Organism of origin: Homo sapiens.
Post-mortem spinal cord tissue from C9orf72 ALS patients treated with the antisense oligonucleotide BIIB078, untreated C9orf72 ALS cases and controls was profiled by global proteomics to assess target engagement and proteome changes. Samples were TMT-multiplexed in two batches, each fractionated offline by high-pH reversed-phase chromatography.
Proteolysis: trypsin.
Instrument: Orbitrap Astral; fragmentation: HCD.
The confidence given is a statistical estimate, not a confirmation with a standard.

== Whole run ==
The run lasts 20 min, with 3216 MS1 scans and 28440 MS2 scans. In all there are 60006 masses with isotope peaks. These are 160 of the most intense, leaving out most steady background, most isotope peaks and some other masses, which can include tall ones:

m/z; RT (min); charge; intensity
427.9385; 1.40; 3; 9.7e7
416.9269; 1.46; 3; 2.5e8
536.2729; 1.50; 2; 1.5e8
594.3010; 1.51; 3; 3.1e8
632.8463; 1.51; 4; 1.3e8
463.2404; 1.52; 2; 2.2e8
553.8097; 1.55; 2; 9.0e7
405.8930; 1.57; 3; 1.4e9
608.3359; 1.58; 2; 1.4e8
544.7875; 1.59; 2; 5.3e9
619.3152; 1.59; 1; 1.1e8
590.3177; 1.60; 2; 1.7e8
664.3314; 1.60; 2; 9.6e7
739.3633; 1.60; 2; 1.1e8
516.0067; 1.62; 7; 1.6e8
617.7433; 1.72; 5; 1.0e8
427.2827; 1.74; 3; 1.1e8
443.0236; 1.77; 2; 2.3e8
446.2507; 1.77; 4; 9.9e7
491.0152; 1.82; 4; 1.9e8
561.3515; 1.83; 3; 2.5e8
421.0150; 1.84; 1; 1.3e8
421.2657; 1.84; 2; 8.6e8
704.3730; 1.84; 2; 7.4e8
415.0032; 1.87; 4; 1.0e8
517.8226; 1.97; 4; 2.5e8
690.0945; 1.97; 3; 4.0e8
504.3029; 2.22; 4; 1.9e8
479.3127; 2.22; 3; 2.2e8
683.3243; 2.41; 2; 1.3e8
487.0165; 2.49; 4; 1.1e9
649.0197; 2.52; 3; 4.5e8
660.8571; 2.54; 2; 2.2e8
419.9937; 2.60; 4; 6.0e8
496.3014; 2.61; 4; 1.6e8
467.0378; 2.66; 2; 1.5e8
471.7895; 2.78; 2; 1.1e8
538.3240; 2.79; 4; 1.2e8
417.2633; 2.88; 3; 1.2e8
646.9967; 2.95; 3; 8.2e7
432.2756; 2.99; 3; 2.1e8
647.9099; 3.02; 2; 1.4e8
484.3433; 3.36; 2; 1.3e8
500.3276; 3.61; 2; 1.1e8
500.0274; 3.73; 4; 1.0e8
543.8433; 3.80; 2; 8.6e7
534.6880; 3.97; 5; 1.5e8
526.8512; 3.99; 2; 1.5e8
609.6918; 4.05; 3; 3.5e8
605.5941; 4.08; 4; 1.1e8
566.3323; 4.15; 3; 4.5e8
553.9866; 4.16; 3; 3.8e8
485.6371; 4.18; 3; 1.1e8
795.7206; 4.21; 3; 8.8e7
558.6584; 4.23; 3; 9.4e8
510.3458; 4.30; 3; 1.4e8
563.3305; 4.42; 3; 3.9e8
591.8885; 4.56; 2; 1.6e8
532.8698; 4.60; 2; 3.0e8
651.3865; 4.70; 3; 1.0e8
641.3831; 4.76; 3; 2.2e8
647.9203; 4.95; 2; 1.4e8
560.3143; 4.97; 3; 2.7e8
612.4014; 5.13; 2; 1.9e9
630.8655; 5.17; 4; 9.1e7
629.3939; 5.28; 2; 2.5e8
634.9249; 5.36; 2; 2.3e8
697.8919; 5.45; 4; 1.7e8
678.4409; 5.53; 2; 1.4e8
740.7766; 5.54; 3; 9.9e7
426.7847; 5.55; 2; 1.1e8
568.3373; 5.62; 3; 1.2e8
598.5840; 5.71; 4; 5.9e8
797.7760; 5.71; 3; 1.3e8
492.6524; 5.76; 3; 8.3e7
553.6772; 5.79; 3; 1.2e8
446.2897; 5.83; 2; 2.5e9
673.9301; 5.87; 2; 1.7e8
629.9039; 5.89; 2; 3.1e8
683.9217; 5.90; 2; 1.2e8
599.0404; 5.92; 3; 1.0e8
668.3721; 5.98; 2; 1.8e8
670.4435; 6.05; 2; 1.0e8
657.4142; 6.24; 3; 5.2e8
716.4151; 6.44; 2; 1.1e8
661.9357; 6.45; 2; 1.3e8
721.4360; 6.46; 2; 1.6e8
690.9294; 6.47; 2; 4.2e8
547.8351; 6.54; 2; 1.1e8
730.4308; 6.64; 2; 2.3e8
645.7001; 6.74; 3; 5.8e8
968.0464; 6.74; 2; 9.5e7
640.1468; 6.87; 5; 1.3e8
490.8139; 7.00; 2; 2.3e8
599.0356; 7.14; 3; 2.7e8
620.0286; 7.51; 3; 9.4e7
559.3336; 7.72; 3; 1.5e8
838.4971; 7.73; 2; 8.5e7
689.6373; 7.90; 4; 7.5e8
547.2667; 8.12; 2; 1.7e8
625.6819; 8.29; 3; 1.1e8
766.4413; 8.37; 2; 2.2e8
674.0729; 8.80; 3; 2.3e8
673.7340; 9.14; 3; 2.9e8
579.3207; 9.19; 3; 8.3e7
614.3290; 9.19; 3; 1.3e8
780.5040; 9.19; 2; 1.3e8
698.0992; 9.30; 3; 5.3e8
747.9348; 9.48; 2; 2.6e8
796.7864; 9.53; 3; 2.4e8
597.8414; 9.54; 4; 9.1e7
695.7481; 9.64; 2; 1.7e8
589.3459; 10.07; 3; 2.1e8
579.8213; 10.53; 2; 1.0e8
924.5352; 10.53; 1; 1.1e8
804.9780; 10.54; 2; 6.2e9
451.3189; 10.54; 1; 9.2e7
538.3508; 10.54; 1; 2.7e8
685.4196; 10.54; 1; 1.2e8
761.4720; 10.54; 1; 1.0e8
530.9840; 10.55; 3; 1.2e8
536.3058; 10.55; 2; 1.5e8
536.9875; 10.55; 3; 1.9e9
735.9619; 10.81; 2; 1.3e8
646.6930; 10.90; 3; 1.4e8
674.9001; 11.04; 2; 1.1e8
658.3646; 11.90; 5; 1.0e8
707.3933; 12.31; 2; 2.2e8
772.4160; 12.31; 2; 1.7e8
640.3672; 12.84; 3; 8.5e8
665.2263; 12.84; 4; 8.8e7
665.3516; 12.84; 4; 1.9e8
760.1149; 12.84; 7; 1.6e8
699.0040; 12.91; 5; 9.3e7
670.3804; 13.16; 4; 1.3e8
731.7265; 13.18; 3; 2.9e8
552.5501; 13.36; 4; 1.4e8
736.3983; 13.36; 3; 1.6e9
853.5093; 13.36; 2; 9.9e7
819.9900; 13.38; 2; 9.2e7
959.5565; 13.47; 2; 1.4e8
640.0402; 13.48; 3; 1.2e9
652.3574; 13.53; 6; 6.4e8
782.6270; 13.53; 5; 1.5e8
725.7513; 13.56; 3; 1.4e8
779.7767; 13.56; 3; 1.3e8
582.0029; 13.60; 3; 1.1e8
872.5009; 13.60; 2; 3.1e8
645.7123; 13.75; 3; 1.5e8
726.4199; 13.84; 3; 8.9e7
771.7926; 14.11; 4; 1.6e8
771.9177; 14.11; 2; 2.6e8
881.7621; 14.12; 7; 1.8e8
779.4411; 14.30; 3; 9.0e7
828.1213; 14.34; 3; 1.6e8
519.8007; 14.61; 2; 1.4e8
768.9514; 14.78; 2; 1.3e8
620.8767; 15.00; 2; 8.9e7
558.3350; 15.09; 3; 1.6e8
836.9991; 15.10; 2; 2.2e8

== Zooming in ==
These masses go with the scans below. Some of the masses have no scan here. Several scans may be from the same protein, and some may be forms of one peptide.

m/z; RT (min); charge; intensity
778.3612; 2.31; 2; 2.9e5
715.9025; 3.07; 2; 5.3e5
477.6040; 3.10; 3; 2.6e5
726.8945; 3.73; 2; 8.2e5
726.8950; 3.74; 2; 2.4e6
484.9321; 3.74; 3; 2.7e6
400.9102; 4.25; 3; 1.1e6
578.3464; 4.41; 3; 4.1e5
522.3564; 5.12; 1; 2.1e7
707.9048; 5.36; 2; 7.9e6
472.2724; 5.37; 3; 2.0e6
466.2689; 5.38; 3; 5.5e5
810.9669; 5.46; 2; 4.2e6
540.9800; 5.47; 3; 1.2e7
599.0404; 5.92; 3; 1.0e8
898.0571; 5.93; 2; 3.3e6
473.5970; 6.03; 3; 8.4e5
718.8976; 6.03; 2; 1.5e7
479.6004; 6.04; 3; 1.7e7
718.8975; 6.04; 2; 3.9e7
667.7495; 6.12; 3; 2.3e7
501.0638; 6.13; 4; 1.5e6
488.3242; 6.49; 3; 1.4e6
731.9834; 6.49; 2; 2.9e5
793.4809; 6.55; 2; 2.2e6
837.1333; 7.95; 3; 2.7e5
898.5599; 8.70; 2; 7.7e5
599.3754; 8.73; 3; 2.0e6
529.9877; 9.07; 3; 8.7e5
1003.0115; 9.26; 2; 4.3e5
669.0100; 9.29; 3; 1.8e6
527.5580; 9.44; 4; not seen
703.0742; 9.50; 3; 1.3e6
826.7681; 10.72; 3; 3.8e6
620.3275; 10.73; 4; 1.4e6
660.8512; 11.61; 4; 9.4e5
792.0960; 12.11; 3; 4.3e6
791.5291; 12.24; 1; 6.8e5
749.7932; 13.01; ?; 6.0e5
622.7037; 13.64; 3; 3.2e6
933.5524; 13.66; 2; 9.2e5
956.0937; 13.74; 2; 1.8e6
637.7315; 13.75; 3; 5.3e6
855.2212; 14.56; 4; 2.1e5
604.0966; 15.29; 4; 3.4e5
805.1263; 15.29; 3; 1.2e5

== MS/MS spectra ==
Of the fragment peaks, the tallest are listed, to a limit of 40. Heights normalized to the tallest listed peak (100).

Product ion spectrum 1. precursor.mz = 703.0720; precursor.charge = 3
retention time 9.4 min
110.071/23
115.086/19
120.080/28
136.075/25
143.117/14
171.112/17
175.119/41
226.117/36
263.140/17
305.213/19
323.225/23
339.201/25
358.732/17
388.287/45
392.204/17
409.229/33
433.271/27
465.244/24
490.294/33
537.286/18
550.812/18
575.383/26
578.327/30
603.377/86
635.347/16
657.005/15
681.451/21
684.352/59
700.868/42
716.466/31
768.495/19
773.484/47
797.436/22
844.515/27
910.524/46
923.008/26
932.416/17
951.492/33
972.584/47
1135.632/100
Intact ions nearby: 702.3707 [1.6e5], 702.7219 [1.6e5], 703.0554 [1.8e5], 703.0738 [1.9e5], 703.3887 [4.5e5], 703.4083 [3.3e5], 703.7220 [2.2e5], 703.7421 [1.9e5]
Ranking:
- [TMTpro]-QGILGAQPQLIFQPHR (very strong)
Protein: Cell cycle and apoptosis regulator protein 2 (CCAR2, Q8N163)
Annotation: {"110.071": "immonium H", "120.080": "immonium F", "143.117": "GI-CO internal", "171.112": "GI internal", "175.119": "y1", "226.117": "QP internal", "305.213": "whole tag", "339.201": "PQL internal", "392.204": "y3-NH3", "409.229": "y3", "433.271": "b1", "490.294": "b2", "537.286": "y4", "575.383": "a3", "603.377": "b3", "684.352": "y5", "716.466": "b4", "773.484": "b5", "797.436": "y6", "844.515": "b6", "910.524": "y7", "972.584": "b7", "1135.632": "y9"}

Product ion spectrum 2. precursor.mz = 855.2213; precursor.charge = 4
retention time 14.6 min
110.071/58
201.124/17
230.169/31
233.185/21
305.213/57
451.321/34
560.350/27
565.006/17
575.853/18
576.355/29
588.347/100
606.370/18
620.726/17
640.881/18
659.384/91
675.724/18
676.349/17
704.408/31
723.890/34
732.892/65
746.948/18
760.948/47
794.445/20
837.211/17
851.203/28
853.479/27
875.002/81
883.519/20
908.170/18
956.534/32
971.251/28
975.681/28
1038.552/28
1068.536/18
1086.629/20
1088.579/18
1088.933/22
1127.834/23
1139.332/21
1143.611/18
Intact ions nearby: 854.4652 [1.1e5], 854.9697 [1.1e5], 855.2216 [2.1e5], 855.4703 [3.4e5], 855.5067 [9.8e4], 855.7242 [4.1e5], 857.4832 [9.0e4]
Ranking:
- [TMTpro]-K[TMTpro]GENIEQILDYLFAHGQLC[Carbamidomethyl]EK[TMTpro] (strong)
Protein: Ubiquitin-associated protein 1 (UBAP1, Q9NZ09)
Annotation: {"110.071": "immonium H", "305.213": "whole tag", "451.321": "y1", "575.853": "b5^2", "704.408": "b7^2", "760.948": "b8^2", "853.479": "y4", "875.002": "b10^2", "956.534": "b11^2", "1038.552": "y6", "1086.629": "b13^2"}

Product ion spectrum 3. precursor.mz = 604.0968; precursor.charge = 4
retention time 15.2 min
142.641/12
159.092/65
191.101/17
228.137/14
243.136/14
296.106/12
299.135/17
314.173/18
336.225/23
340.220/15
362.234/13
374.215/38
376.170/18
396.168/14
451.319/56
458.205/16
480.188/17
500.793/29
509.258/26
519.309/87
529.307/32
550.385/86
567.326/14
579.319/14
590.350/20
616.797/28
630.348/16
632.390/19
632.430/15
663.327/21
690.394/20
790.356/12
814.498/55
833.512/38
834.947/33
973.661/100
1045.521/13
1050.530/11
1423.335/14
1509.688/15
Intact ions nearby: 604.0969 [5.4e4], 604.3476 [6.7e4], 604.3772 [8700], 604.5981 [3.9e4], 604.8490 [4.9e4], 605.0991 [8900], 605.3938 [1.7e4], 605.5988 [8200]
Ranking:
- [TMTpro]-VDIISWGC[Carbamidomethyl]TITALEVK[TMTpro] (strong)
Protein: Galactose mutarotase (GALM, Q96C23)
Annotation: {"159.092": "immonium W", "340.220": "y3^2", "451.319": "y1", "519.309": "b2", "550.385": "y2", "632.390": "b3", "814.498": "b5-H2O", "834.947": "y12^2"}

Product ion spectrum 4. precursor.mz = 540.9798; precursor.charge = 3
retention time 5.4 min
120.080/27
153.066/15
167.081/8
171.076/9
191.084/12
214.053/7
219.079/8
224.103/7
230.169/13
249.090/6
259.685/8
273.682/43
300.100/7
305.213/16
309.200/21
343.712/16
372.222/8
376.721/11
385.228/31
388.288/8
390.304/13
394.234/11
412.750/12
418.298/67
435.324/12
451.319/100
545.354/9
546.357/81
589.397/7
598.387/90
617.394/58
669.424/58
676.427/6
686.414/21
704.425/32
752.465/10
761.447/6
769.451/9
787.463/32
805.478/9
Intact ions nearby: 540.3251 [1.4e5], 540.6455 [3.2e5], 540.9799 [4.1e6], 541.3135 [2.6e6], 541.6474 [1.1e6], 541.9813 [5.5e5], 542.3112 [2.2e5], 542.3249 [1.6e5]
Ranking:
- [TMTpro]-IQASTM[Oxidation]AFK[TMTpro] (very strong)
Protein: Transgelin-2 (TAGLN2, P37802)
Annotation: {"120.080": "immonium F", "191.084": "M[Oxidation]A-CO internal", "219.079": "M[Oxidation]A internal", "249.090": "TM[Oxidation] internal", "305.213": "whole tag", "390.304": "a1", "418.298": "b1", "451.319": "y1", "546.357": "b2", "589.397": "a3", "598.387": "y2", "617.394": "b3", "669.424": "y3", "676.427": "a4", "686.414": "b4-H2O", "704.425": "b4", "752.465": "y4-CH4SO", "787.463": "b5-H2O", "805.478": "b5"}

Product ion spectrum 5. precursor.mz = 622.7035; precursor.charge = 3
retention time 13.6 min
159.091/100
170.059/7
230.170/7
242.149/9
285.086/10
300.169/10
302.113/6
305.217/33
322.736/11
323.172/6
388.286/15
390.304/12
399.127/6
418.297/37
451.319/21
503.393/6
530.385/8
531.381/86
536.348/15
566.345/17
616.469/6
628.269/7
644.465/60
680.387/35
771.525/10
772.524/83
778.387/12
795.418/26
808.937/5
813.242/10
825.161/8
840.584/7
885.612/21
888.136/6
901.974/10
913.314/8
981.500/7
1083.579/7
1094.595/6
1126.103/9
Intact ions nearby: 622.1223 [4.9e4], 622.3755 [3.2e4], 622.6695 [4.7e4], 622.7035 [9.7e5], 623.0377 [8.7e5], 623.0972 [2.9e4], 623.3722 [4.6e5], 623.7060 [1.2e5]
Ranking:
- [TMTpro]-LIIQIWDNDK[TMTpro] (very strong)
Protein: Myoferlin (MYOF, Q9NZM1)
Annotation: {"159.091": "immonium W", "242.149": "IQ internal", "300.169": "IW internal", "302.113": "WD internal", "305.217": "whole tag", "390.304": "a1", "418.297": "b1", "451.319": "y1", "503.393": "a2", "531.381": "b2", "566.345": "y2", "616.469": "a3", "644.465": "b3", "680.387": "y3", "772.524": "b4", "778.387": "y4-NH3", "795.418": "y4", "885.612": "b5", "981.500": "y5", "1094.595": "y6"}

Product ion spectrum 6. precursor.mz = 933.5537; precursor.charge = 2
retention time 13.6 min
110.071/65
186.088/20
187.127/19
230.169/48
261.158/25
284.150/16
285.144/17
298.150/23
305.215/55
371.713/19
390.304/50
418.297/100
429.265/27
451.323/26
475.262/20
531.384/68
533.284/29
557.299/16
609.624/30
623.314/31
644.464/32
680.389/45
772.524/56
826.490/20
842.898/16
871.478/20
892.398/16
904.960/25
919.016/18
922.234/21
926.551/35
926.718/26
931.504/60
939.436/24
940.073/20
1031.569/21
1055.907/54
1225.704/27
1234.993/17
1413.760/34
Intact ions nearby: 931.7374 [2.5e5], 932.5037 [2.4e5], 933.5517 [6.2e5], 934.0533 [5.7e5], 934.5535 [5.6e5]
The same neutral mass as scan 5, at another charge and at about the same time. The peaks in common include that scan's b1, b2, b3, b4, y1 and y3.
Ranking:
- [TMTpro]-LIIQIWDNDK[TMTpro] (very strong)
Protein: Myoferlin (MYOF, Q9NZM1)
Annotation: {"305.215": "whole tag", "390.304": "a1", "418.297": "b1", "451.323": "y1", "531.384": "b2", "644.464": "b3", "680.389": "y3", "772.524": "b4"}

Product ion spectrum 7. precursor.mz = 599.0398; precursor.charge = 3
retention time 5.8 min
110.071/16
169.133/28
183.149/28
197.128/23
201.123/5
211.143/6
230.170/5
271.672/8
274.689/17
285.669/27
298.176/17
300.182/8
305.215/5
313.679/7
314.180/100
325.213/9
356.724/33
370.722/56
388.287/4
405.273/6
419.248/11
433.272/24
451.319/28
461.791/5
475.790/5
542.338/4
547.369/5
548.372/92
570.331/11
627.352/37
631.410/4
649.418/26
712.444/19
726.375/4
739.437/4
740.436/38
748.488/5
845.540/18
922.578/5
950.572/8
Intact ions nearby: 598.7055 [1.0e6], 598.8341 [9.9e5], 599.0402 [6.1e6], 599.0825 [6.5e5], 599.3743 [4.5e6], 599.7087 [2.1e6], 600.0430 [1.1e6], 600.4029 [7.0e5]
Ranking:
- [TMTpro]-QHGIPIPVTPK[TMTpro] (very strong)
Protein: Argininosuccinate synthase (ASS1, P00966)
Annotation: {"110.071": "immonium H", "169.133": "PV-CO internal", "183.149": "IP-CO internal", "197.128": "PV internal", "201.123": "VT internal", "211.143": "IP internal", "274.689": "y2^2", "285.669": "b2^2", "298.176": "PVT internal", "305.215": "whole tag", "314.180": "b3^2", "325.213": "y3^2", "370.722": "b4^2", "405.273": "a1", "419.248": "b5^2", "433.272": "b1", "451.319": "y1", "475.790": "b6^2", "542.338": "a2", "548.372": "y2", "570.331": "b2", "627.352": "b3", "631.410": "y3-H2O", "649.418": "y3", "712.444": "a4", "740.436": "b4", "748.488": "y4", "845.540": "y5", "922.578": "a6", "950.572": "b6"}

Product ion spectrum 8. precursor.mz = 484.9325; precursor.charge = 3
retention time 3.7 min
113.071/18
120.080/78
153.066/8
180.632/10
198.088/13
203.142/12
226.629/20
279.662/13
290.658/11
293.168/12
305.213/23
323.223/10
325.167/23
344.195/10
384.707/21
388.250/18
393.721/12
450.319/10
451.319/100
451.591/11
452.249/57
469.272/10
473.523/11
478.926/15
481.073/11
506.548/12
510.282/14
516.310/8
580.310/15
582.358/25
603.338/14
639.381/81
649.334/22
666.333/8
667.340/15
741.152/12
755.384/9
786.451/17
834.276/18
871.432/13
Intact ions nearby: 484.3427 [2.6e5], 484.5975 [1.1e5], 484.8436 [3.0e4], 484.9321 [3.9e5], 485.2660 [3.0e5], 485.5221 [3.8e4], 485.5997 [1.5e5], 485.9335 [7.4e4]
Ranking:
- [TMTpro]-M[Oxidation]QSFGMK[TMTpro] (very strong)
Protein: D-3-phosphoglycerate dehydrogenase (PHGDH, O43175)
Annotation: {"120.080": "immonium F", "305.213": "whole tag", "451.319": "y1", "452.249": "b1", "478.926": "precursor-H2O^3", "516.310": "b2-CH4SO", "580.310": "b2", "582.358": "y2", "603.338": "b3-CH4SO", "639.381": "y3", "649.334": "b3-H2O", "667.340": "b3", "786.451": "y4", "871.432": "b5"}

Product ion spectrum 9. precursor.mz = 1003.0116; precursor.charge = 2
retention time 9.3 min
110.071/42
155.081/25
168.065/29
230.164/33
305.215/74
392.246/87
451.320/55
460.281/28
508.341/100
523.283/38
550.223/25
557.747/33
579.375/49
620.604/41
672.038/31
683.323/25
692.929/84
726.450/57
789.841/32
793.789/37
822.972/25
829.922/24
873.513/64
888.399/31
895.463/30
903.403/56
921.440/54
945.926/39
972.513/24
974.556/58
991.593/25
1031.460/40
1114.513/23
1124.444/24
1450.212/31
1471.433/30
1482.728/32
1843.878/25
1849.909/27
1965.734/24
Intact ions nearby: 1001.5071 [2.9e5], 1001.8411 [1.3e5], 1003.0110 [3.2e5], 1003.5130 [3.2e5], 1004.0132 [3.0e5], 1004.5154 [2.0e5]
Ranking:
- [TMTpro]-SMC[Carbamidomethyl]GYQTFFAGK[TMTpro] (very strong)
Protein: N-acetylglucosamine-6-sulfatase (GNS, P15586)
Annotation: {"305.215": "whole tag", "392.246": "b1", "451.320": "y1", "508.341": "y2", "523.283": "b2", "579.375": "y3", "683.323": "b3", "726.450": "y4", "873.513": "y5", "903.403": "b5", "974.556": "y6", "1031.460": "b6", "1114.513": "b7-H2O", "1482.728": "y10"}

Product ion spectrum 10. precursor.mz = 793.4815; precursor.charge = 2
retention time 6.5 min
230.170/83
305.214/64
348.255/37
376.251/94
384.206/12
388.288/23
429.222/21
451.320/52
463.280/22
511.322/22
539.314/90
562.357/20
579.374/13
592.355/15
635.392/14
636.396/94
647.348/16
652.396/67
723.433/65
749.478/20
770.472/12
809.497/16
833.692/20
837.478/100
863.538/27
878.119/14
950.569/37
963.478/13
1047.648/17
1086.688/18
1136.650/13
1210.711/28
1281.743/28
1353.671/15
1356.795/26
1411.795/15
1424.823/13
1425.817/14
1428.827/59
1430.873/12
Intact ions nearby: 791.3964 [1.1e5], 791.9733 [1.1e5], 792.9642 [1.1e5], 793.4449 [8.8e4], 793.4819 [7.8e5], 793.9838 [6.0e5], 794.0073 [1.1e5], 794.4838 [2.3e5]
Ranking:
- [TMTpro]-AYLANIGQK[TMTpro] (very strong)
Protein: Argininosuccinate synthase (ASS1, P00966)
Annotation: {"305.214": "whole tag", "348.255": "a1", "376.251": "b1", "451.320": "y1", "511.322": "a2", "539.314": "b2", "562.357": "y2-NH3", "579.374": "y2", "636.396": "y3", "652.396": "b3", "723.433": "b4", "749.478": "y4", "837.478": "b5", "863.538": "y5", "950.569": "b6", "1047.648": "y7", "1210.711": "y8"}

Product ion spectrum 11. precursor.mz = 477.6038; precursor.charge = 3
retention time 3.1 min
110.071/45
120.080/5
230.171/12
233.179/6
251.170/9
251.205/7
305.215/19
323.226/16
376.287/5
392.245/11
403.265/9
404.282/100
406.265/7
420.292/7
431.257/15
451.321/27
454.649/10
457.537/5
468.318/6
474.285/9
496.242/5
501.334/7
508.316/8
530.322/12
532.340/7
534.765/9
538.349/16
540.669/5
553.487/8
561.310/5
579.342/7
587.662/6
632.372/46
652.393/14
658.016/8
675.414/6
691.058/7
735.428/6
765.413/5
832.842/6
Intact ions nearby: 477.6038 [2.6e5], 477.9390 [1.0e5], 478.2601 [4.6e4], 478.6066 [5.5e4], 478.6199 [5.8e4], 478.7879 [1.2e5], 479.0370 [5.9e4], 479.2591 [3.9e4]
Ranking:
- [TMTpro]-VPMM[Oxidation]NSK[TMTpro] (strong)
Protein: Plasma protease C1 inhibitor (SERPING1, P05155)
Annotation: {"305.215": "whole tag", "376.287": "a1", "404.282": "b1", "451.321": "y1", "501.334": "b2", "538.349": "y2", "632.372": "b3", "652.393": "y3", "735.428": "y4-CH4SO"}

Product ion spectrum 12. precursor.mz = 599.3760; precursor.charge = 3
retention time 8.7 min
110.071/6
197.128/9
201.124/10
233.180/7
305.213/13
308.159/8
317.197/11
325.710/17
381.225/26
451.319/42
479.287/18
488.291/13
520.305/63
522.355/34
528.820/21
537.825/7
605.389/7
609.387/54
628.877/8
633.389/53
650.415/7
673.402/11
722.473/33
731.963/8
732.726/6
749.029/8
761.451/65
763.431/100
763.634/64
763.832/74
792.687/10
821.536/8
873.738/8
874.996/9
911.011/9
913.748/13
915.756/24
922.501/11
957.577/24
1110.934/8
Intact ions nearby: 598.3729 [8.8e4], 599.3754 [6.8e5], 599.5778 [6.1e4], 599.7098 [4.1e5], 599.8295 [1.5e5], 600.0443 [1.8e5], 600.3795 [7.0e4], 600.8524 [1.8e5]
Ranking:
- [TMTpro]-SQLQITVISAK[TMTpro] (very strong)
Protein: E3 ubiquitin-protein ligase Itchy homolog (ITCH, Q96J02)
Annotation: {"201.124": "TV internal", "305.213": "whole tag", "451.319": "y1", "520.305": "b2", "522.355": "y2", "605.389": "a3", "609.387": "y3", "633.389": "b3", "722.473": "y4", "761.451": "b4", "821.536": "y5", "957.577": "b6-H2O"}

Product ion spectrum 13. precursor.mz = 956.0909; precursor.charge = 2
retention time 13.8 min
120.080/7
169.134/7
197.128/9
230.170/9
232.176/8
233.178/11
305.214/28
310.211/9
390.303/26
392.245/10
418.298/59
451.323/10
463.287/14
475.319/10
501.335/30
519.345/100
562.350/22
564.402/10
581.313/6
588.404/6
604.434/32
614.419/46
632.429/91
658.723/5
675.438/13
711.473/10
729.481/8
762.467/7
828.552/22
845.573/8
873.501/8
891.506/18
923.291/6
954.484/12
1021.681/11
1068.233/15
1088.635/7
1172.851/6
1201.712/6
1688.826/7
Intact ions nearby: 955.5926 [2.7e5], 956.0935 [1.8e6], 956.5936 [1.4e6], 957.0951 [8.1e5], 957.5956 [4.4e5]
Ranking:
- [TMTpro]-SAVLSEPVLFLK[TMTpro] (very strong)
Protein: Oxaloacetate tautomerase FAHD1, mitochondrial (FAHD1, Q6P587)
Annotation: {"120.080": "immonium F", "305.214": "whole tag", "392.245": "b1", "451.323": "y1", "463.287": "b2", "562.350": "b3", "564.402": "y2", "675.438": "b4", "711.473": "y3", "762.467": "b5", "873.501": "b6-H2O", "891.506": "b6"}

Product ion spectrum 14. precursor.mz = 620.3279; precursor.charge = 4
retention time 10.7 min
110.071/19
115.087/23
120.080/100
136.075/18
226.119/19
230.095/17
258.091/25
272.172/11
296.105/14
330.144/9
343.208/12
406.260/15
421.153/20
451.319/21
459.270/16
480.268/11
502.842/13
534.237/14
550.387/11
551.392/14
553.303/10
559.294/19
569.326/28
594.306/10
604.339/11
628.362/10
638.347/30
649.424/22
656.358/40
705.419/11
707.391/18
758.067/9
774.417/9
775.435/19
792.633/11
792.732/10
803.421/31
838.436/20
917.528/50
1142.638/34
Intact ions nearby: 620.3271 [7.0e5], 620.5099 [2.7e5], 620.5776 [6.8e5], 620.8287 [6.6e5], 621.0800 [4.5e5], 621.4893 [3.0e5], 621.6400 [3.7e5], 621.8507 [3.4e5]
Ranking:
- [TMTpro]-TYSFPC[Carbamidomethyl]YLPQPLINHAPR (very strong)
Protein: Cyclin-dependent kinase 18 (CDK18, Q07002)
Annotation: {"110.071": "immonium H", "120.080": "immonium F", "136.075": "immonium Y", "226.119": "PQ internal", "230.095": "PC[Carbamidomethyl]-CO internal", "258.091": "PC[Carbamidomethyl] internal", "272.172": "y2", "343.208": "y3", "406.260": "b1", "421.153": "PC[Carbamidomethyl]Y internal", "459.270": "y8^2", "480.268": "y4", "534.237": "PC[Carbamidomethyl]YL internal", "559.294": "y14^3", "569.326": "b2", "594.306": "y5", "628.362": "y11^2", "638.347": "b3-H2O", "656.358": "b3", "707.391": "y6", "803.421": "b4", "838.436": "y14^2", "917.528": "y8", "1142.638": "y10"}

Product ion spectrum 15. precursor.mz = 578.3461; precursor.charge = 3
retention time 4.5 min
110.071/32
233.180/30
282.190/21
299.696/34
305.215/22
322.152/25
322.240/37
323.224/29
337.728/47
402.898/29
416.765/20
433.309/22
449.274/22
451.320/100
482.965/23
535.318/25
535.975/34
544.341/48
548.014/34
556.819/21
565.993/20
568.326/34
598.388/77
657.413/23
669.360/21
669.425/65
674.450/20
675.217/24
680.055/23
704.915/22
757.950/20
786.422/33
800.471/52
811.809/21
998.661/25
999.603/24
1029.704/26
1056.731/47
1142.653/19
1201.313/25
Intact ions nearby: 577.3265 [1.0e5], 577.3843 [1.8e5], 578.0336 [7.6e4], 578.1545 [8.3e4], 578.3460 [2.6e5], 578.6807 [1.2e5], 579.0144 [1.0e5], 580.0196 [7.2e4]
Compared with scan 4, the neutral mass is about 112.10 Da heavier. Recurring here: scan 4's y1, y2 and y3.
Ranking:
- [TMTpro]-KIQASTMAFK[TMTpro] (moderate)
- K[TMTpro]IQASTMAFK[TMTpro] (very weak)
Protein: Transgelin-2 (TAGLN2, P37802)
Annotation (top candidate): {"299.696": "y2^2", "305.215": "whole tag", "337.728": "b3^2", "416.765": "b5^2", "433.309": "b1", "451.320": "y1", "568.326": "b8^2", "598.388": "y2", "669.425": "y3", "674.450": "b3", "800.471": "y4"}

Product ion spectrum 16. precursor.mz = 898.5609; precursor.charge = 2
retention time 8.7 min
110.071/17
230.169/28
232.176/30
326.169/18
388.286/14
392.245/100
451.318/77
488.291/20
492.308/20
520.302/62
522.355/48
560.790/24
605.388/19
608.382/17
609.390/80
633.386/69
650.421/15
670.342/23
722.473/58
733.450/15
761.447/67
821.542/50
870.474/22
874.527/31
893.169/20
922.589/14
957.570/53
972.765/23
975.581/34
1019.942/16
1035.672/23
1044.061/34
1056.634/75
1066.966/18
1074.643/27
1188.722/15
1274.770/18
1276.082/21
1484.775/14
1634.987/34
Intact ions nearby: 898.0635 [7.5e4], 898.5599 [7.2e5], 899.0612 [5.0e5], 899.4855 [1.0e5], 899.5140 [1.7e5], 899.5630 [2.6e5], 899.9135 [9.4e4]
Same neutral mass as scan 12, at another charge and at about the same time. Shared peaks include that scan's b2, b3, b4, y1, y2, y3, y4 and y5.
Ranking:
- [TMTpro]-SQLQITVISAK[TMTpro] (very strong)
Protein: E3 ubiquitin-protein ligase Itchy homolog (ITCH, Q96J02)
Annotation: {"392.245": "b1", "451.318": "y1", "492.308": "a2", "520.302": "b2", "522.355": "y2", "605.388": "a3", "609.390": "y3", "633.386": "b3", "722.473": "y4", "733.450": "a4", "761.447": "b4", "821.542": "y5", "874.527": "b5", "922.589": "y6", "957.570": "b6-H2O", "975.581": "b6", "1035.672": "y7", "1056.634": "b7-H2O", "1074.643": "b7", "1274.770": "b9"}

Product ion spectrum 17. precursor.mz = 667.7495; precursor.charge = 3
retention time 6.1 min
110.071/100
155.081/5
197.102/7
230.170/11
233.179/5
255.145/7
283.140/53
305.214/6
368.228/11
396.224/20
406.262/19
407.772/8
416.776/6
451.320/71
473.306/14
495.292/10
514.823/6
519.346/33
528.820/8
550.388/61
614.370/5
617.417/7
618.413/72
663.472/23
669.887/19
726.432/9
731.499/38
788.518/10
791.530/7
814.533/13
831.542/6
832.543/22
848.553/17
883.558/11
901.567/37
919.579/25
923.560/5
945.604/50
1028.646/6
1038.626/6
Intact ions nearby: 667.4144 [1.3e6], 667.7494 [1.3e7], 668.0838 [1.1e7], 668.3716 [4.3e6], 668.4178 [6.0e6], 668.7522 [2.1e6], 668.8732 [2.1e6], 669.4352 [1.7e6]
Ranking:
- [TMTpro]-TIVITSHPGQIVK[TMTpro] (very strong)
Protein: DnaJ homolog subfamily A member 1 (DNAJA1, P31689)
Annotation: {"110.071": "immonium H", "155.081": "PG internal", "283.140": "PGQ internal", "305.214": "whole tag", "396.224": "PGQI internal", "406.262": "b1", "451.320": "y1", "473.306": "y6^2", "495.292": "PGQIV internal", "519.346": "b2", "528.820": "b7^2", "550.388": "y2", "618.413": "b3", "663.472": "y3", "669.887": "b10^2", "726.432": "b11^2", "731.499": "b4", "791.530": "y4", "814.533": "b5-H2O", "832.543": "b5", "848.553": "y5", "901.567": "b6-H2O", "919.579": "b6", "945.604": "y6", "1038.626": "b7-H2O"}

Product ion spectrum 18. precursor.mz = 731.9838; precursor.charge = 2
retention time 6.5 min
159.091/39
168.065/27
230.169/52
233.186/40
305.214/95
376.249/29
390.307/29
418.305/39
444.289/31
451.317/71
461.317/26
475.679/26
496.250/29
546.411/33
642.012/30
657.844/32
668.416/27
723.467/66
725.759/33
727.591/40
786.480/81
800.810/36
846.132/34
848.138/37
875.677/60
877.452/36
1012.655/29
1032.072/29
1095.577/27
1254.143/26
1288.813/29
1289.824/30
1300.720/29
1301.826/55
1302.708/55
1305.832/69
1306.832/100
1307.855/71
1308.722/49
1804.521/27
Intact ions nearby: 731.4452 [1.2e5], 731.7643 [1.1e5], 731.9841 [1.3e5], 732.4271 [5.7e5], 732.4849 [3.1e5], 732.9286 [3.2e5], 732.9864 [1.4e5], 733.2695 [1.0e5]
Ranking:
- [TMTpro]-RLPDLIK[TMTpro] (strong)
Protein: Glutamine--fructose-6-phosphate aminotransferase [isomerizing] 1 (GFPT1, Q06210)
Annotation: {"305.214": "whole tag", "451.317": "y1", "461.317": "b1", "546.411": "a2", "723.467": "precursor-NH3^2", "786.480": "b4", "1012.655": "b6"}

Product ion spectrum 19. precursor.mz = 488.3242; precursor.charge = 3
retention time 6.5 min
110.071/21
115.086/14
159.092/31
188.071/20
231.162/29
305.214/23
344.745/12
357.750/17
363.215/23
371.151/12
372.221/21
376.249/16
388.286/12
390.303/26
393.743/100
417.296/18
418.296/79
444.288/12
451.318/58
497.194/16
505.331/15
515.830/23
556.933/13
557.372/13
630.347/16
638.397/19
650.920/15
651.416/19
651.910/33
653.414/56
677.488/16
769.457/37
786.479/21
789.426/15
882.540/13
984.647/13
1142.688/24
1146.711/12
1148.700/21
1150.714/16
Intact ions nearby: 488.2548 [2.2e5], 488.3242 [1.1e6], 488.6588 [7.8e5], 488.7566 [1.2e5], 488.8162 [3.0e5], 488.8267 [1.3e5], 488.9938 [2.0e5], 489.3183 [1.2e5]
Ranking:
- [TMTpro]-RLPDLIK[TMTpro] (strong)
Protein: Glutamine--fructose-6-phosphate aminotransferase [isomerizing] 1 (GFPT1, Q06210)
Annotation: {"231.162": "b1^2", "305.214": "whole tag", "393.743": "b4^2", "451.318": "y1", "557.372": "b2-NH3", "677.488": "y3", "769.457": "b4-NH3", "786.479": "b4", "882.540": "b5-NH3", "984.647": "y6-H2O"}

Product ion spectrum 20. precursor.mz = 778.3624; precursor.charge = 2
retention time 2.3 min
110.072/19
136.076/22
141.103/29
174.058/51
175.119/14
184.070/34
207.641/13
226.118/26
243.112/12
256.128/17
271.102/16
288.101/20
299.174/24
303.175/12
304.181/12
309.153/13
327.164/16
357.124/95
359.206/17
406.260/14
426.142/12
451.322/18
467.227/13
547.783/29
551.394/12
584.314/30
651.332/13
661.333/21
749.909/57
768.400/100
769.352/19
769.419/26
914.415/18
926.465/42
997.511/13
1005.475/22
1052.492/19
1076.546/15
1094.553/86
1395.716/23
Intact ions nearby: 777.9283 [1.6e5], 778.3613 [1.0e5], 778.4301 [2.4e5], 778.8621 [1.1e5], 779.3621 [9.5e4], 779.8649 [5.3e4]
Ranking:
- [Acetyl]-MNSSPAGTPSPQPSR (very strong)
Protein: Serine/threonine-protein kinase Sgk2 (SGK2, Q9HBY8)
Annotation: {"174.058": "b1", "175.119": "y1", "226.118": "PQ internal", "256.128": "SPA internal", "288.101": "b2", "327.164": "PAGT internal", "357.124": "b3-H2O", "359.206": "y3", "547.783": "y11^2", "584.314": "y5", "768.400": "y7", "769.352": "precursor-H2O^2", "926.465": "y9", "997.511": "y10", "1076.546": "y11-H2O", "1094.553": "y11"}

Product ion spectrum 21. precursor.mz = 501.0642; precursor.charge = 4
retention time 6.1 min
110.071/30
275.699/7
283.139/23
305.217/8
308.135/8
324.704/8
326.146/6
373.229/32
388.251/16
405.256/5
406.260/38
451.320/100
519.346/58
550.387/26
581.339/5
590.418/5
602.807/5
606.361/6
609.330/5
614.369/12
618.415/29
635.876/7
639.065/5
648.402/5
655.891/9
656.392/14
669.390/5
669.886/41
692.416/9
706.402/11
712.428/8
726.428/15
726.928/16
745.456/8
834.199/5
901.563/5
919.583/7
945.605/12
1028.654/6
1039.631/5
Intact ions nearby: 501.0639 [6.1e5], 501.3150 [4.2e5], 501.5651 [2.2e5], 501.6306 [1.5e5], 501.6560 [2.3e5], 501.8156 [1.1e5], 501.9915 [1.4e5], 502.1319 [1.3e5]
The same neutral mass as scan 17, at another charge and at about the same time. The peaks in common include that scan's b2, b3, b6, b10^2, b11^2, y1, y2 and y6.
Ranking:
- [TMTpro]-TIVITSHPGQIVK[TMTpro] (very strong)
Protein: DnaJ homolog subfamily A member 1 (DNAJA1, P31689)
Annotation: {"110.071": "immonium H", "275.699": "y2^2", "283.139": "PGQ internal", "305.217": "whole tag", "308.135": "TSH-H2O internal", "326.146": "TSH internal", "406.260": "b1", "451.320": "y1", "519.346": "b2", "550.387": "y2", "590.418": "a3", "618.415": "b3", "635.876": "y9^2", "669.886": "b10^2", "692.416": "y10^2", "726.428": "b11^2", "726.928": "b11^2 isotope", "901.563": "b6-H2O", "919.583": "b6", "945.605": "y6"}

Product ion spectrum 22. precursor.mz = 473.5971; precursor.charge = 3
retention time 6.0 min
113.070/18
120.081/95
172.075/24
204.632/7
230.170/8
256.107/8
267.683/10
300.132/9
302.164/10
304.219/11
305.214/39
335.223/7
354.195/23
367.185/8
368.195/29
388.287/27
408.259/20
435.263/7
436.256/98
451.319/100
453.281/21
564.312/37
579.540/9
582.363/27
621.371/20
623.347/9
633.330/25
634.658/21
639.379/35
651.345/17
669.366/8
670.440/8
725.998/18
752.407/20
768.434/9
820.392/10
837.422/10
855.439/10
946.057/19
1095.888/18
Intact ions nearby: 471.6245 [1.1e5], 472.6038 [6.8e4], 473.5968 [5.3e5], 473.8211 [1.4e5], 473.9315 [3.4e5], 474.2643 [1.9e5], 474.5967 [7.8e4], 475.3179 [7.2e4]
Ranking: no peptide assigned

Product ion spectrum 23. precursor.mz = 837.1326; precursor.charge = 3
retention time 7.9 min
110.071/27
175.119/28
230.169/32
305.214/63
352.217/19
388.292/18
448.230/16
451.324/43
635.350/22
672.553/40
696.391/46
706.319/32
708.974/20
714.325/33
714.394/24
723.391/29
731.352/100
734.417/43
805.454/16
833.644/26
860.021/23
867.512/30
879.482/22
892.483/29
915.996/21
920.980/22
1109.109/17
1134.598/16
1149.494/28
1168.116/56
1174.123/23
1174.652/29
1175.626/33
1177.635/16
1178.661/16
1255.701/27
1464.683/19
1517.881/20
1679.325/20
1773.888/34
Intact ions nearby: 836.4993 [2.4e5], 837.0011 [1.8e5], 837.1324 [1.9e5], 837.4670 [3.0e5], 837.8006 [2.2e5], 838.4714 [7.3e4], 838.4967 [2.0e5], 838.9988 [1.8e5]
Ranking:
- [TMTpro]-C[Carbamidomethyl]GLVASNLNLK[TMTpro]PGEC[Carbamidomethyl]LR (strong)
Protein: Galectin-1 (LGALS1, P09382)
Annotation: {"175.119": "y1", "305.214": "whole tag", "448.230": "y3", "635.350": "b3", "714.325": "y6-NH3", "731.352": "y6", "734.417": "b4", "805.454": "b5", "879.482": "y13-H2O^2", "892.483": "b6"}

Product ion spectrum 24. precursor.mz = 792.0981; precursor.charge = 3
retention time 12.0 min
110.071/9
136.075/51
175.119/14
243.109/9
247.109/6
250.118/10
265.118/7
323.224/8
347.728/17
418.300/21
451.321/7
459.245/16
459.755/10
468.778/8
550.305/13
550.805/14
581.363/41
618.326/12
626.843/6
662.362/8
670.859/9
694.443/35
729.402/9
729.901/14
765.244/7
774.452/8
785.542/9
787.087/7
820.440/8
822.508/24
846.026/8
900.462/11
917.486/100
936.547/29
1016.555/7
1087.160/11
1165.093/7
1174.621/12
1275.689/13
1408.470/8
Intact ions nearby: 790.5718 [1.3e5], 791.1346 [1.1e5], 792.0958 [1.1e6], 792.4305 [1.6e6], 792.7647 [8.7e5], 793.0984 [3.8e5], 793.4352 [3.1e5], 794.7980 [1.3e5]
Ranking:
- [TMTpro]-LYIQNYTSAVPGTC[Carbamidomethyl]LTIR (very strong)
Protein: Sorting nexin-27 (SNX27, Q96L92)
Annotation: {"136.075": "immonium Y", "175.119": "y1", "243.109": "QN internal", "247.109": "YT-H2O internal", "265.118": "YT internal", "418.300": "b1", "459.245": "y8^2", "581.363": "b2", "662.362": "y5", "694.443": "b3", "820.440": "y7", "822.508": "b4", "900.462": "y8-NH3", "917.486": "y8", "936.547": "b5", "1016.555": "y9", "1174.621": "y11", "1275.689": "y12"}

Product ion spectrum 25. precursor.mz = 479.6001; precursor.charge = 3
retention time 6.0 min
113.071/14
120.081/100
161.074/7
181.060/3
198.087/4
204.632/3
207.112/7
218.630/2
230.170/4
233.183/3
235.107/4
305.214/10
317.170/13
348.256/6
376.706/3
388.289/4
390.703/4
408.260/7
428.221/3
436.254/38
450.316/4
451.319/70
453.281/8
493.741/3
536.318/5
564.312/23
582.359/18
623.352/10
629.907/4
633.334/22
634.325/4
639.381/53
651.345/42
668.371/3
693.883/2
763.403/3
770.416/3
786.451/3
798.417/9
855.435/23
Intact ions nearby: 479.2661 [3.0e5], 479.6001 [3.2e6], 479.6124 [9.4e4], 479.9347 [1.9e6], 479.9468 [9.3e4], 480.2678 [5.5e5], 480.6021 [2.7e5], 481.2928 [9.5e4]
Against scan 8, the neutral mass is about 16.00 Da lighter. The peaks in common include that scan's y1, y2, y3 and y4. Moved by the same mass: scan 8's b1 to 436.254, b2 to 564.312, b3 to 651.345, b5 to 855.435.
Ranking:
- [TMTpro]-MQSFGMK[TMTpro] (very strong)
Protein: D-3-phosphoglycerate dehydrogenase (PHGDH, O43175)
Annotation: {"120.081": "immonium F", "207.112": "SF-CO internal", "235.107": "SF internal", "305.214": "whole tag", "408.260": "a1", "436.254": "b1", "451.319": "y1", "536.318": "a2", "564.312": "b2", "582.359": "y2", "623.352": "a3", "633.334": "b3-H2O", "639.381": "y3", "651.345": "b3", "770.416": "a4", "786.451": "y4", "798.417": "b4", "855.435": "b5"}

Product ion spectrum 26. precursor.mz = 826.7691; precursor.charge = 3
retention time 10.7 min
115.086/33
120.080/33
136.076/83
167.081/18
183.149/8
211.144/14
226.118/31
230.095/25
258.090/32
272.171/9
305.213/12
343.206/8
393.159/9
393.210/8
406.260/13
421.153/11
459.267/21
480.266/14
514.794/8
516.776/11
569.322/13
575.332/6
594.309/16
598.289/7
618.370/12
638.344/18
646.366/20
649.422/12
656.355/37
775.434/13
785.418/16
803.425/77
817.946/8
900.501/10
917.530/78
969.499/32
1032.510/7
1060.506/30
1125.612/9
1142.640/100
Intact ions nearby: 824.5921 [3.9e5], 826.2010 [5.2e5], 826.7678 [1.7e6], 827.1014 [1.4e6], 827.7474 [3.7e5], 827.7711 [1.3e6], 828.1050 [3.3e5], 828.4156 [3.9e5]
The same neutral mass as scan 14, at another charge and at about the same time. Shared peaks include that scan's b4, y2, y3, y4, y5, y8, y8^2 and y10.
Ranking:
- [TMTpro]-TYSFPC[Carbamidomethyl]YLPQPLINHAPR (very strong)
Protein: Cyclin-dependent kinase 18 (CDK18, Q07002)
Annotation: {"120.080": "immonium F", "136.076": "immonium Y", "183.149": "LP-CO internal", "211.144": "LP internal", "226.118": "PQ internal", "230.095": "PC[Carbamidomethyl]-CO internal", "258.090": "PC[Carbamidomethyl] internal", "272.171": "y2", "305.213": "whole tag", "343.206": "y3", "406.260": "b1", "421.153": "PC[Carbamidomethyl]Y internal", "459.267": "y8^2", "480.266": "y4", "569.322": "b2", "575.332": "PLINH internal", "594.309": "y5", "638.344": "b3-H2O", "646.366": "PLINHA internal", "656.355": "b3", "775.434": "a4", "785.418": "b4-H2O", "803.425": "b4", "900.501": "y8-NH3", "917.530": "y8", "1032.510": "a6", "1060.506": "b6", "1125.612": "y10-NH3", "1142.640": "y10"}

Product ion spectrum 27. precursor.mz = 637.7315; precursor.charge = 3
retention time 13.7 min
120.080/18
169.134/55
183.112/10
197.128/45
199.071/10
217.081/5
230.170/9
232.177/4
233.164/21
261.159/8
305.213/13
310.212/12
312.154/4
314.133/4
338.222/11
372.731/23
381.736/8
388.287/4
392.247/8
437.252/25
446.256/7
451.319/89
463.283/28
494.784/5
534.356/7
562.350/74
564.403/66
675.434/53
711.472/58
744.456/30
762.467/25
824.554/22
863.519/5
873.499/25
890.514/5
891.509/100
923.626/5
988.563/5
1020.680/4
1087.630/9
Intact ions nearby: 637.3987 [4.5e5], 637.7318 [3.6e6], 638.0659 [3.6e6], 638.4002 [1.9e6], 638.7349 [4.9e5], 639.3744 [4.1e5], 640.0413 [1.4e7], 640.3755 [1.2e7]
Same neutral mass as scan 13, at another charge and at about the same time. Recurring here: that scan's b2, b3, b4, b5, b6, y1, y2 and y3.
Ranking:
- [TMTpro]-SAVLSEPVLFLK[TMTpro] (very strong)
Protein: Oxaloacetate tautomerase FAHD1, mitochondrial (FAHD1, Q6P587)
Annotation: {"120.080": "immonium F", "169.134": "PV-CO internal", "197.128": "PV internal", "199.071": "SE-H2O internal", "217.081": "SE internal", "233.164": "LF-CO internal", "261.159": "LF internal", "305.213": "whole tag", "310.212": "PVL internal", "314.133": "SEP internal", "392.247": "b1", "451.319": "y1", "463.283": "b2", "534.356": "a3", "562.350": "b3", "564.403": "y2", "675.434": "b4", "711.472": "y3", "744.456": "b5-H2O", "762.467": "b5", "824.554": "y4", "863.519": "a6", "873.499": "b6-H2O", "891.509": "b6", "923.626": "y5", "988.563": "b7", "1020.680": "y6", "1087.630": "b8"}

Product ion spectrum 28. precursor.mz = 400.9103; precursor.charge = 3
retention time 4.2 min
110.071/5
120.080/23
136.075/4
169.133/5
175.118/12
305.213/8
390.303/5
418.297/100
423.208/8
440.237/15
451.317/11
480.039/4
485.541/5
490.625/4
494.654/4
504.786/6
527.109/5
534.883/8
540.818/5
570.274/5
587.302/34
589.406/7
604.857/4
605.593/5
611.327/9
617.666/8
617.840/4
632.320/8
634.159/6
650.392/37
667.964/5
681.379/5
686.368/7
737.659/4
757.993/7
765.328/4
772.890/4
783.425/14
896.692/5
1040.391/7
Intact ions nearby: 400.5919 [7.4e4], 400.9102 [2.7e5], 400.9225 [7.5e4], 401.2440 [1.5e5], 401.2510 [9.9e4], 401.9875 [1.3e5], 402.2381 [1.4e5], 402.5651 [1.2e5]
Ranking:
- [TMTpro]-LPVFQHR (very strong)
Protein: Deaminated glutathione amidase (NIT1, Q86X76)
Annotation: {"110.071": "immonium H", "120.080": "immonium F", "175.118": "y1", "305.213": "whole tag", "390.303": "a1", "418.297": "b1", "423.208": "y3-NH3", "440.237": "y3", "570.274": "y4-NH3", "587.302": "y4", "686.368": "y5", "783.425": "y6"}

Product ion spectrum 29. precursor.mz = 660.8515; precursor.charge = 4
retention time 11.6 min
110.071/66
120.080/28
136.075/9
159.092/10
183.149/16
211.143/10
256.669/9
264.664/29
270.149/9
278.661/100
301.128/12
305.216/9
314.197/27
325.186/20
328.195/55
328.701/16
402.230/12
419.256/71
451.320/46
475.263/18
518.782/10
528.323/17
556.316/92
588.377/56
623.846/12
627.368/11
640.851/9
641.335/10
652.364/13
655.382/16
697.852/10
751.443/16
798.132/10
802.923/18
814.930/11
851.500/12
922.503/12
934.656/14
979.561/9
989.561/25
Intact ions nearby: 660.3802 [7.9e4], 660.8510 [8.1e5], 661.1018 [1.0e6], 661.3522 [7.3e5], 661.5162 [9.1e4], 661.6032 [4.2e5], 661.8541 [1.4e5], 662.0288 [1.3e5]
Ranking:
- [TMTpro]-NHVFFSPINWDDLYHK[TMTpro] (very strong)
Protein: Serine/threonine-protein kinase Sgk2 (SGK2, Q9HBY8)
Annotation: {"110.071": "immonium H", "120.080": "immonium F", "136.075": "immonium Y", "159.092": "immonium W", "183.149": "PI-CO internal", "211.143": "PI internal", "270.149": "b2-NH3^2", "278.661": "b2^2", "301.128": "NW internal", "305.216": "whole tag", "325.186": "PIN internal", "328.195": "b3^2", "419.256": "b1", "451.320": "y1", "475.263": "b5^2", "518.782": "b6^2", "528.323": "a2", "556.316": "b2", "588.377": "y2", "623.846": "b8^2", "655.382": "b3", "697.852": "y8^2", "751.443": "y3", "802.923": "y10^2", "979.561": "y5"}

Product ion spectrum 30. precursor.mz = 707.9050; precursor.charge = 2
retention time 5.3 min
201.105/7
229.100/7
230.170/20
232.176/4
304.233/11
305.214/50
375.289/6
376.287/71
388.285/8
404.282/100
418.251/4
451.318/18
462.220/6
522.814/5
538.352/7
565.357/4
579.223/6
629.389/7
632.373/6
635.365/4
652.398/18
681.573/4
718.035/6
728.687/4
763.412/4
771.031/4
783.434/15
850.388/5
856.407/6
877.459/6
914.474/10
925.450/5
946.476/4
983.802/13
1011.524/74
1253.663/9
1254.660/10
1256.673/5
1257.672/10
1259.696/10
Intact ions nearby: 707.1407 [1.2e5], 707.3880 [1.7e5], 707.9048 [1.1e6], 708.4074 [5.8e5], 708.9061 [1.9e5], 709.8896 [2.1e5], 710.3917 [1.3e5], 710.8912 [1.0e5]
Relative to scan 11, the neutral mass is about 15.99 Da lighter. Recurring here: scan 11's b1, b3, y1, y2 and y3.
Ranking:
- [TMTpro]-VPMMNSK[TMTpro] (very strong)
Protein: Plasma protease C1 inhibitor (SERPING1, P05155)
Annotation: {"201.105": "PM-CO internal", "229.100": "PM internal", "305.214": "whole tag", "376.287": "a1", "404.282": "b1", "451.318": "y1", "538.352": "y2", "632.373": "b3", "635.365": "y3-NH3", "652.398": "y3", "763.412": "b4", "783.434": "y4", "877.459": "b5", "914.474": "y5", "946.476": "b6-H2O", "1011.524": "y6"}

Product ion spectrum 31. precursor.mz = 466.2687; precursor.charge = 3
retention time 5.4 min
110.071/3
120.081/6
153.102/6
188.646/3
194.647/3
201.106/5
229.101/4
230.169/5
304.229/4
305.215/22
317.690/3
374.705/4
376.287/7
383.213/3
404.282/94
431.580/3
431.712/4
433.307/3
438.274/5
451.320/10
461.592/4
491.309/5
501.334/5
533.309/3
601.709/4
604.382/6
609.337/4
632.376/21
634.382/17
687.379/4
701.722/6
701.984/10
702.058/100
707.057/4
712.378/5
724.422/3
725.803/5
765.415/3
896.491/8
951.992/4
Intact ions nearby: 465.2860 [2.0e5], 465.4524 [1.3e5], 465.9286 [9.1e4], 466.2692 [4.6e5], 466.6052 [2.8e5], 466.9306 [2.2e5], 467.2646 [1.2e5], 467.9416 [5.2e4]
Compared with scan 30, this peptide measures about 18.01 Da lighter. Recurring here: scan 30's b1, b3 and y1. Moved by the same mass: scan 30's y3 to 634.382, y4 to 765.415.
Ranking:
- [TMTpro]-VPMMNS[Dehydrated]K[TMTpro] (strong)
Protein: Plasma protease C1 inhibitor (SERPING1, P05155)
Annotation: {"201.106": "PM-CO internal", "229.101": "PM internal", "305.215": "whole tag", "317.690": "y3^2", "374.705": "y4-NH3^2", "376.287": "a1", "383.213": "y4^2", "404.282": "b1", "433.307": "y1-H2O", "451.320": "y1", "501.334": "b2", "604.382": "a3", "632.376": "b3", "634.382": "y3", "765.415": "y4"}

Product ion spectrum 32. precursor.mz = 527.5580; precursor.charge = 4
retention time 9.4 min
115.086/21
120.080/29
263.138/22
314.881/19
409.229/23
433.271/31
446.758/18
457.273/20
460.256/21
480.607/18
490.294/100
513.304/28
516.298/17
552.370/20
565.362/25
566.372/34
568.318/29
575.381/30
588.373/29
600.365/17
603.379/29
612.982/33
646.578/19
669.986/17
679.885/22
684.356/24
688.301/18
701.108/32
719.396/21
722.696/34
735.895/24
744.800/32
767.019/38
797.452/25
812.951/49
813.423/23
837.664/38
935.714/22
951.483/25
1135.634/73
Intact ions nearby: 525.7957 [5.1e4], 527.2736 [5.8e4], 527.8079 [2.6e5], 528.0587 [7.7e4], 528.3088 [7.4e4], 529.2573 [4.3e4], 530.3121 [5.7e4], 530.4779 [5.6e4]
Same neutral mass as scan 1, at another charge and at about the same time. Recurring here: scan 1's b1, b2, b3, y3, y5 and y9.
Ranking:
- [TMTpro]-QGILGAQPQLIFQPHR (strong)
Protein: Cell cycle and apoptosis regulator protein 2 (CCAR2, Q8N163)
Annotation: {"120.080": "immonium F", "409.229": "y3", "433.271": "b1", "490.294": "b2", "568.318": "y9^2", "575.381": "a3", "603.379": "b3", "684.356": "y5", "1135.634": "y9"}

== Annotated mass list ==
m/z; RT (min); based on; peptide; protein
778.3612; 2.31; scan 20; [Acetyl]-MNSSPAGTPSPQPSR; SGK2
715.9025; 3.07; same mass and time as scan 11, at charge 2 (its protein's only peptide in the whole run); [TMTpro]-VPMM[Oxidation]NSK[TMTpro]; SERPING1 (rests on one peptide)
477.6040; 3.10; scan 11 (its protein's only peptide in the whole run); [TMTpro]-VPMM[Oxidation]NSK[TMTpro]; SERPING1 (rests on one peptide)
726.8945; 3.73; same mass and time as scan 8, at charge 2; [TMTpro]-M[Oxidation]QSFGMK[TMTpro]; PHGDH
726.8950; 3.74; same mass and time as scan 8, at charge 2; [TMTpro]-M[Oxidation]QSFGMK[TMTpro]; PHGDH
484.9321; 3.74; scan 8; [TMTpro]-M[Oxidation]QSFGMK[TMTpro]; PHGDH
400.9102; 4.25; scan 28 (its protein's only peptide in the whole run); [TMTpro]-LPVFQHR; NIT1 (rests on one peptide)
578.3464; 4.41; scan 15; [TMTpro]-KIQASTMAFK[TMTpro] (site uncertain); TAGLN2
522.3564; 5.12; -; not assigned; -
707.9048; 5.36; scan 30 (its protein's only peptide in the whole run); [TMTpro]-VPMMNSK[TMTpro]; SERPING1 (rests on one peptide)
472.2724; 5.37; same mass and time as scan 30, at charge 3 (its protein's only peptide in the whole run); [TMTpro]-VPMMNSK[TMTpro]; SERPING1 (rests on one peptide)
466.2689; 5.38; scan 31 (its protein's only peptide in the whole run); [TMTpro]-VPMMNS[Dehydrated]K[TMTpro]; SERPING1 (rests on one peptide)
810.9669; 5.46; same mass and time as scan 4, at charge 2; [TMTpro]-IQASTM[Oxidation]AFK[TMTpro]; TAGLN2
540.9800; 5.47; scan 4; [TMTpro]-IQASTM[Oxidation]AFK[TMTpro]; TAGLN2
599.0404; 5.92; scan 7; [TMTpro]-QHGIPIPVTPK[TMTpro]; ASS1
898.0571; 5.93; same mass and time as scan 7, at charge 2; [TMTpro]-QHGIPIPVTPK[TMTpro]; ASS1
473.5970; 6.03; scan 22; not assigned; -
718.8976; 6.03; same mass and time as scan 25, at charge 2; [TMTpro]-MQSFGMK[TMTpro]; PHGDH
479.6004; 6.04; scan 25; [TMTpro]-MQSFGMK[TMTpro]; PHGDH
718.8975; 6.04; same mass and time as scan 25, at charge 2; [TMTpro]-MQSFGMK[TMTpro]; PHGDH
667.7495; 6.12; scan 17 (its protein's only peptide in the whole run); [TMTpro]-TIVITSHPGQIVK[TMTpro]; DNAJA1 (rests on one peptide)
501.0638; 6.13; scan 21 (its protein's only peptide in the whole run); [TMTpro]-TIVITSHPGQIVK[TMTpro]; DNAJA1 (rests on one peptide)
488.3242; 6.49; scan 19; [TMTpro]-RLPDLIK[TMTpro]; GFPT1
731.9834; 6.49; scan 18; [TMTpro]-RLPDLIK[TMTpro]; GFPT1
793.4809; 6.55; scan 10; [TMTpro]-AYLANIGQK[TMTpro]; ASS1
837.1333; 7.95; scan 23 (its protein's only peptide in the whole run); [TMTpro]-C[Carbamidomethyl]GLVASNLNLK[TMTpro]PGEC[Carbamidomethyl]LR; LGALS1 (rests on one peptide)
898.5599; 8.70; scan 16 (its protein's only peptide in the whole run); [TMTpro]-SQLQITVISAK[TMTpro]; ITCH (rests on one peptide)
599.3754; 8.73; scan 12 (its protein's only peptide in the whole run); [TMTpro]-SQLQITVISAK[TMTpro]; ITCH (rests on one peptide)
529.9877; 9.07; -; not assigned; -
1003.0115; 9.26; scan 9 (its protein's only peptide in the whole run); [TMTpro]-SMC[Carbamidomethyl]GYQTFFAGK[TMTpro]; GNS (rests on one peptide)
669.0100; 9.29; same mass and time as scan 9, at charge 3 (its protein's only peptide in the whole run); [TMTpro]-SMC[Carbamidomethyl]GYQTFFAGK[TMTpro]; GNS (rests on one peptide)
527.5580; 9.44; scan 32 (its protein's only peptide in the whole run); [TMTpro]-QGILGAQPQLIFQPHR; CCAR2 (rests on one peptide)
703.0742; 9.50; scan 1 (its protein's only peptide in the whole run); [TMTpro]-QGILGAQPQLIFQPHR; CCAR2 (rests on one peptide)
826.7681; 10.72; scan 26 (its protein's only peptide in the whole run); [TMTpro]-TYSFPC[Carbamidomethyl]YLPQPLINHAPR; CDK18 (rests on one peptide)
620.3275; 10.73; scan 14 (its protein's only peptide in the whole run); [TMTpro]-TYSFPC[Carbamidomethyl]YLPQPLINHAPR; CDK18 (rests on one peptide)
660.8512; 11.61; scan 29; [TMTpro]-NHVFFSPINWDDLYHK[TMTpro]; SGK2
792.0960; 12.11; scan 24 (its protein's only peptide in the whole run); [TMTpro]-LYIQNYTSAVPGTC[Carbamidomethyl]LTIR; SNX27 (rests on one peptide)
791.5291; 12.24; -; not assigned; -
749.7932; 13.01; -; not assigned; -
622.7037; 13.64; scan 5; [TMTpro]-LIIQIWDNDK[TMTpro]; MYOF
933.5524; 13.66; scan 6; [TMTpro]-LIIQIWDNDK[TMTpro]; MYOF
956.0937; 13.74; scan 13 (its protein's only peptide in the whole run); [TMTpro]-SAVLSEPVLFLK[TMTpro]; FAHD1 (rests on one peptide)
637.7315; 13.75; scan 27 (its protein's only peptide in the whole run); [TMTpro]-SAVLSEPVLFLK[TMTpro]; FAHD1 (rests on one peptide)
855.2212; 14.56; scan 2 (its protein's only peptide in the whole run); [TMTpro]-K[TMTpro]GENIEQILDYLFAHGQLC[Carbamidomethyl]EK[TMTpro]; UBAP1 (rests on one peptide)
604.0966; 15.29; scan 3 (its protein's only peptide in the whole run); [TMTpro]-VDIISWGC[Carbamidomethyl]TITALEVK[TMTpro]; GALM (rests on one peptide)
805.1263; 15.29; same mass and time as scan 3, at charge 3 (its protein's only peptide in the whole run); [TMTpro]-VDIISWGC[Carbamidomethyl]TITALEVK[TMTpro]; GALM (rests on one peptide)

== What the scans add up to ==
- Scans 4 and 15: 2 peptides of Transgelin-2 (TAGLN2, P37802). These scans cover residues 79-88 of its 199 residues.
- Scans 7 and 10: 2 peptides of Argininosuccinate synthase (ASS1, P00966). These scans cover residues 33-41 and 166-176 of its 412 residues.
- Scans 20 and 29: 2 peptides of Serine/threonine-protein kinase Sgk2 (SGK2, Q9HBY8). These scans cover residues 1-15 and 288-303 of its 367 residues.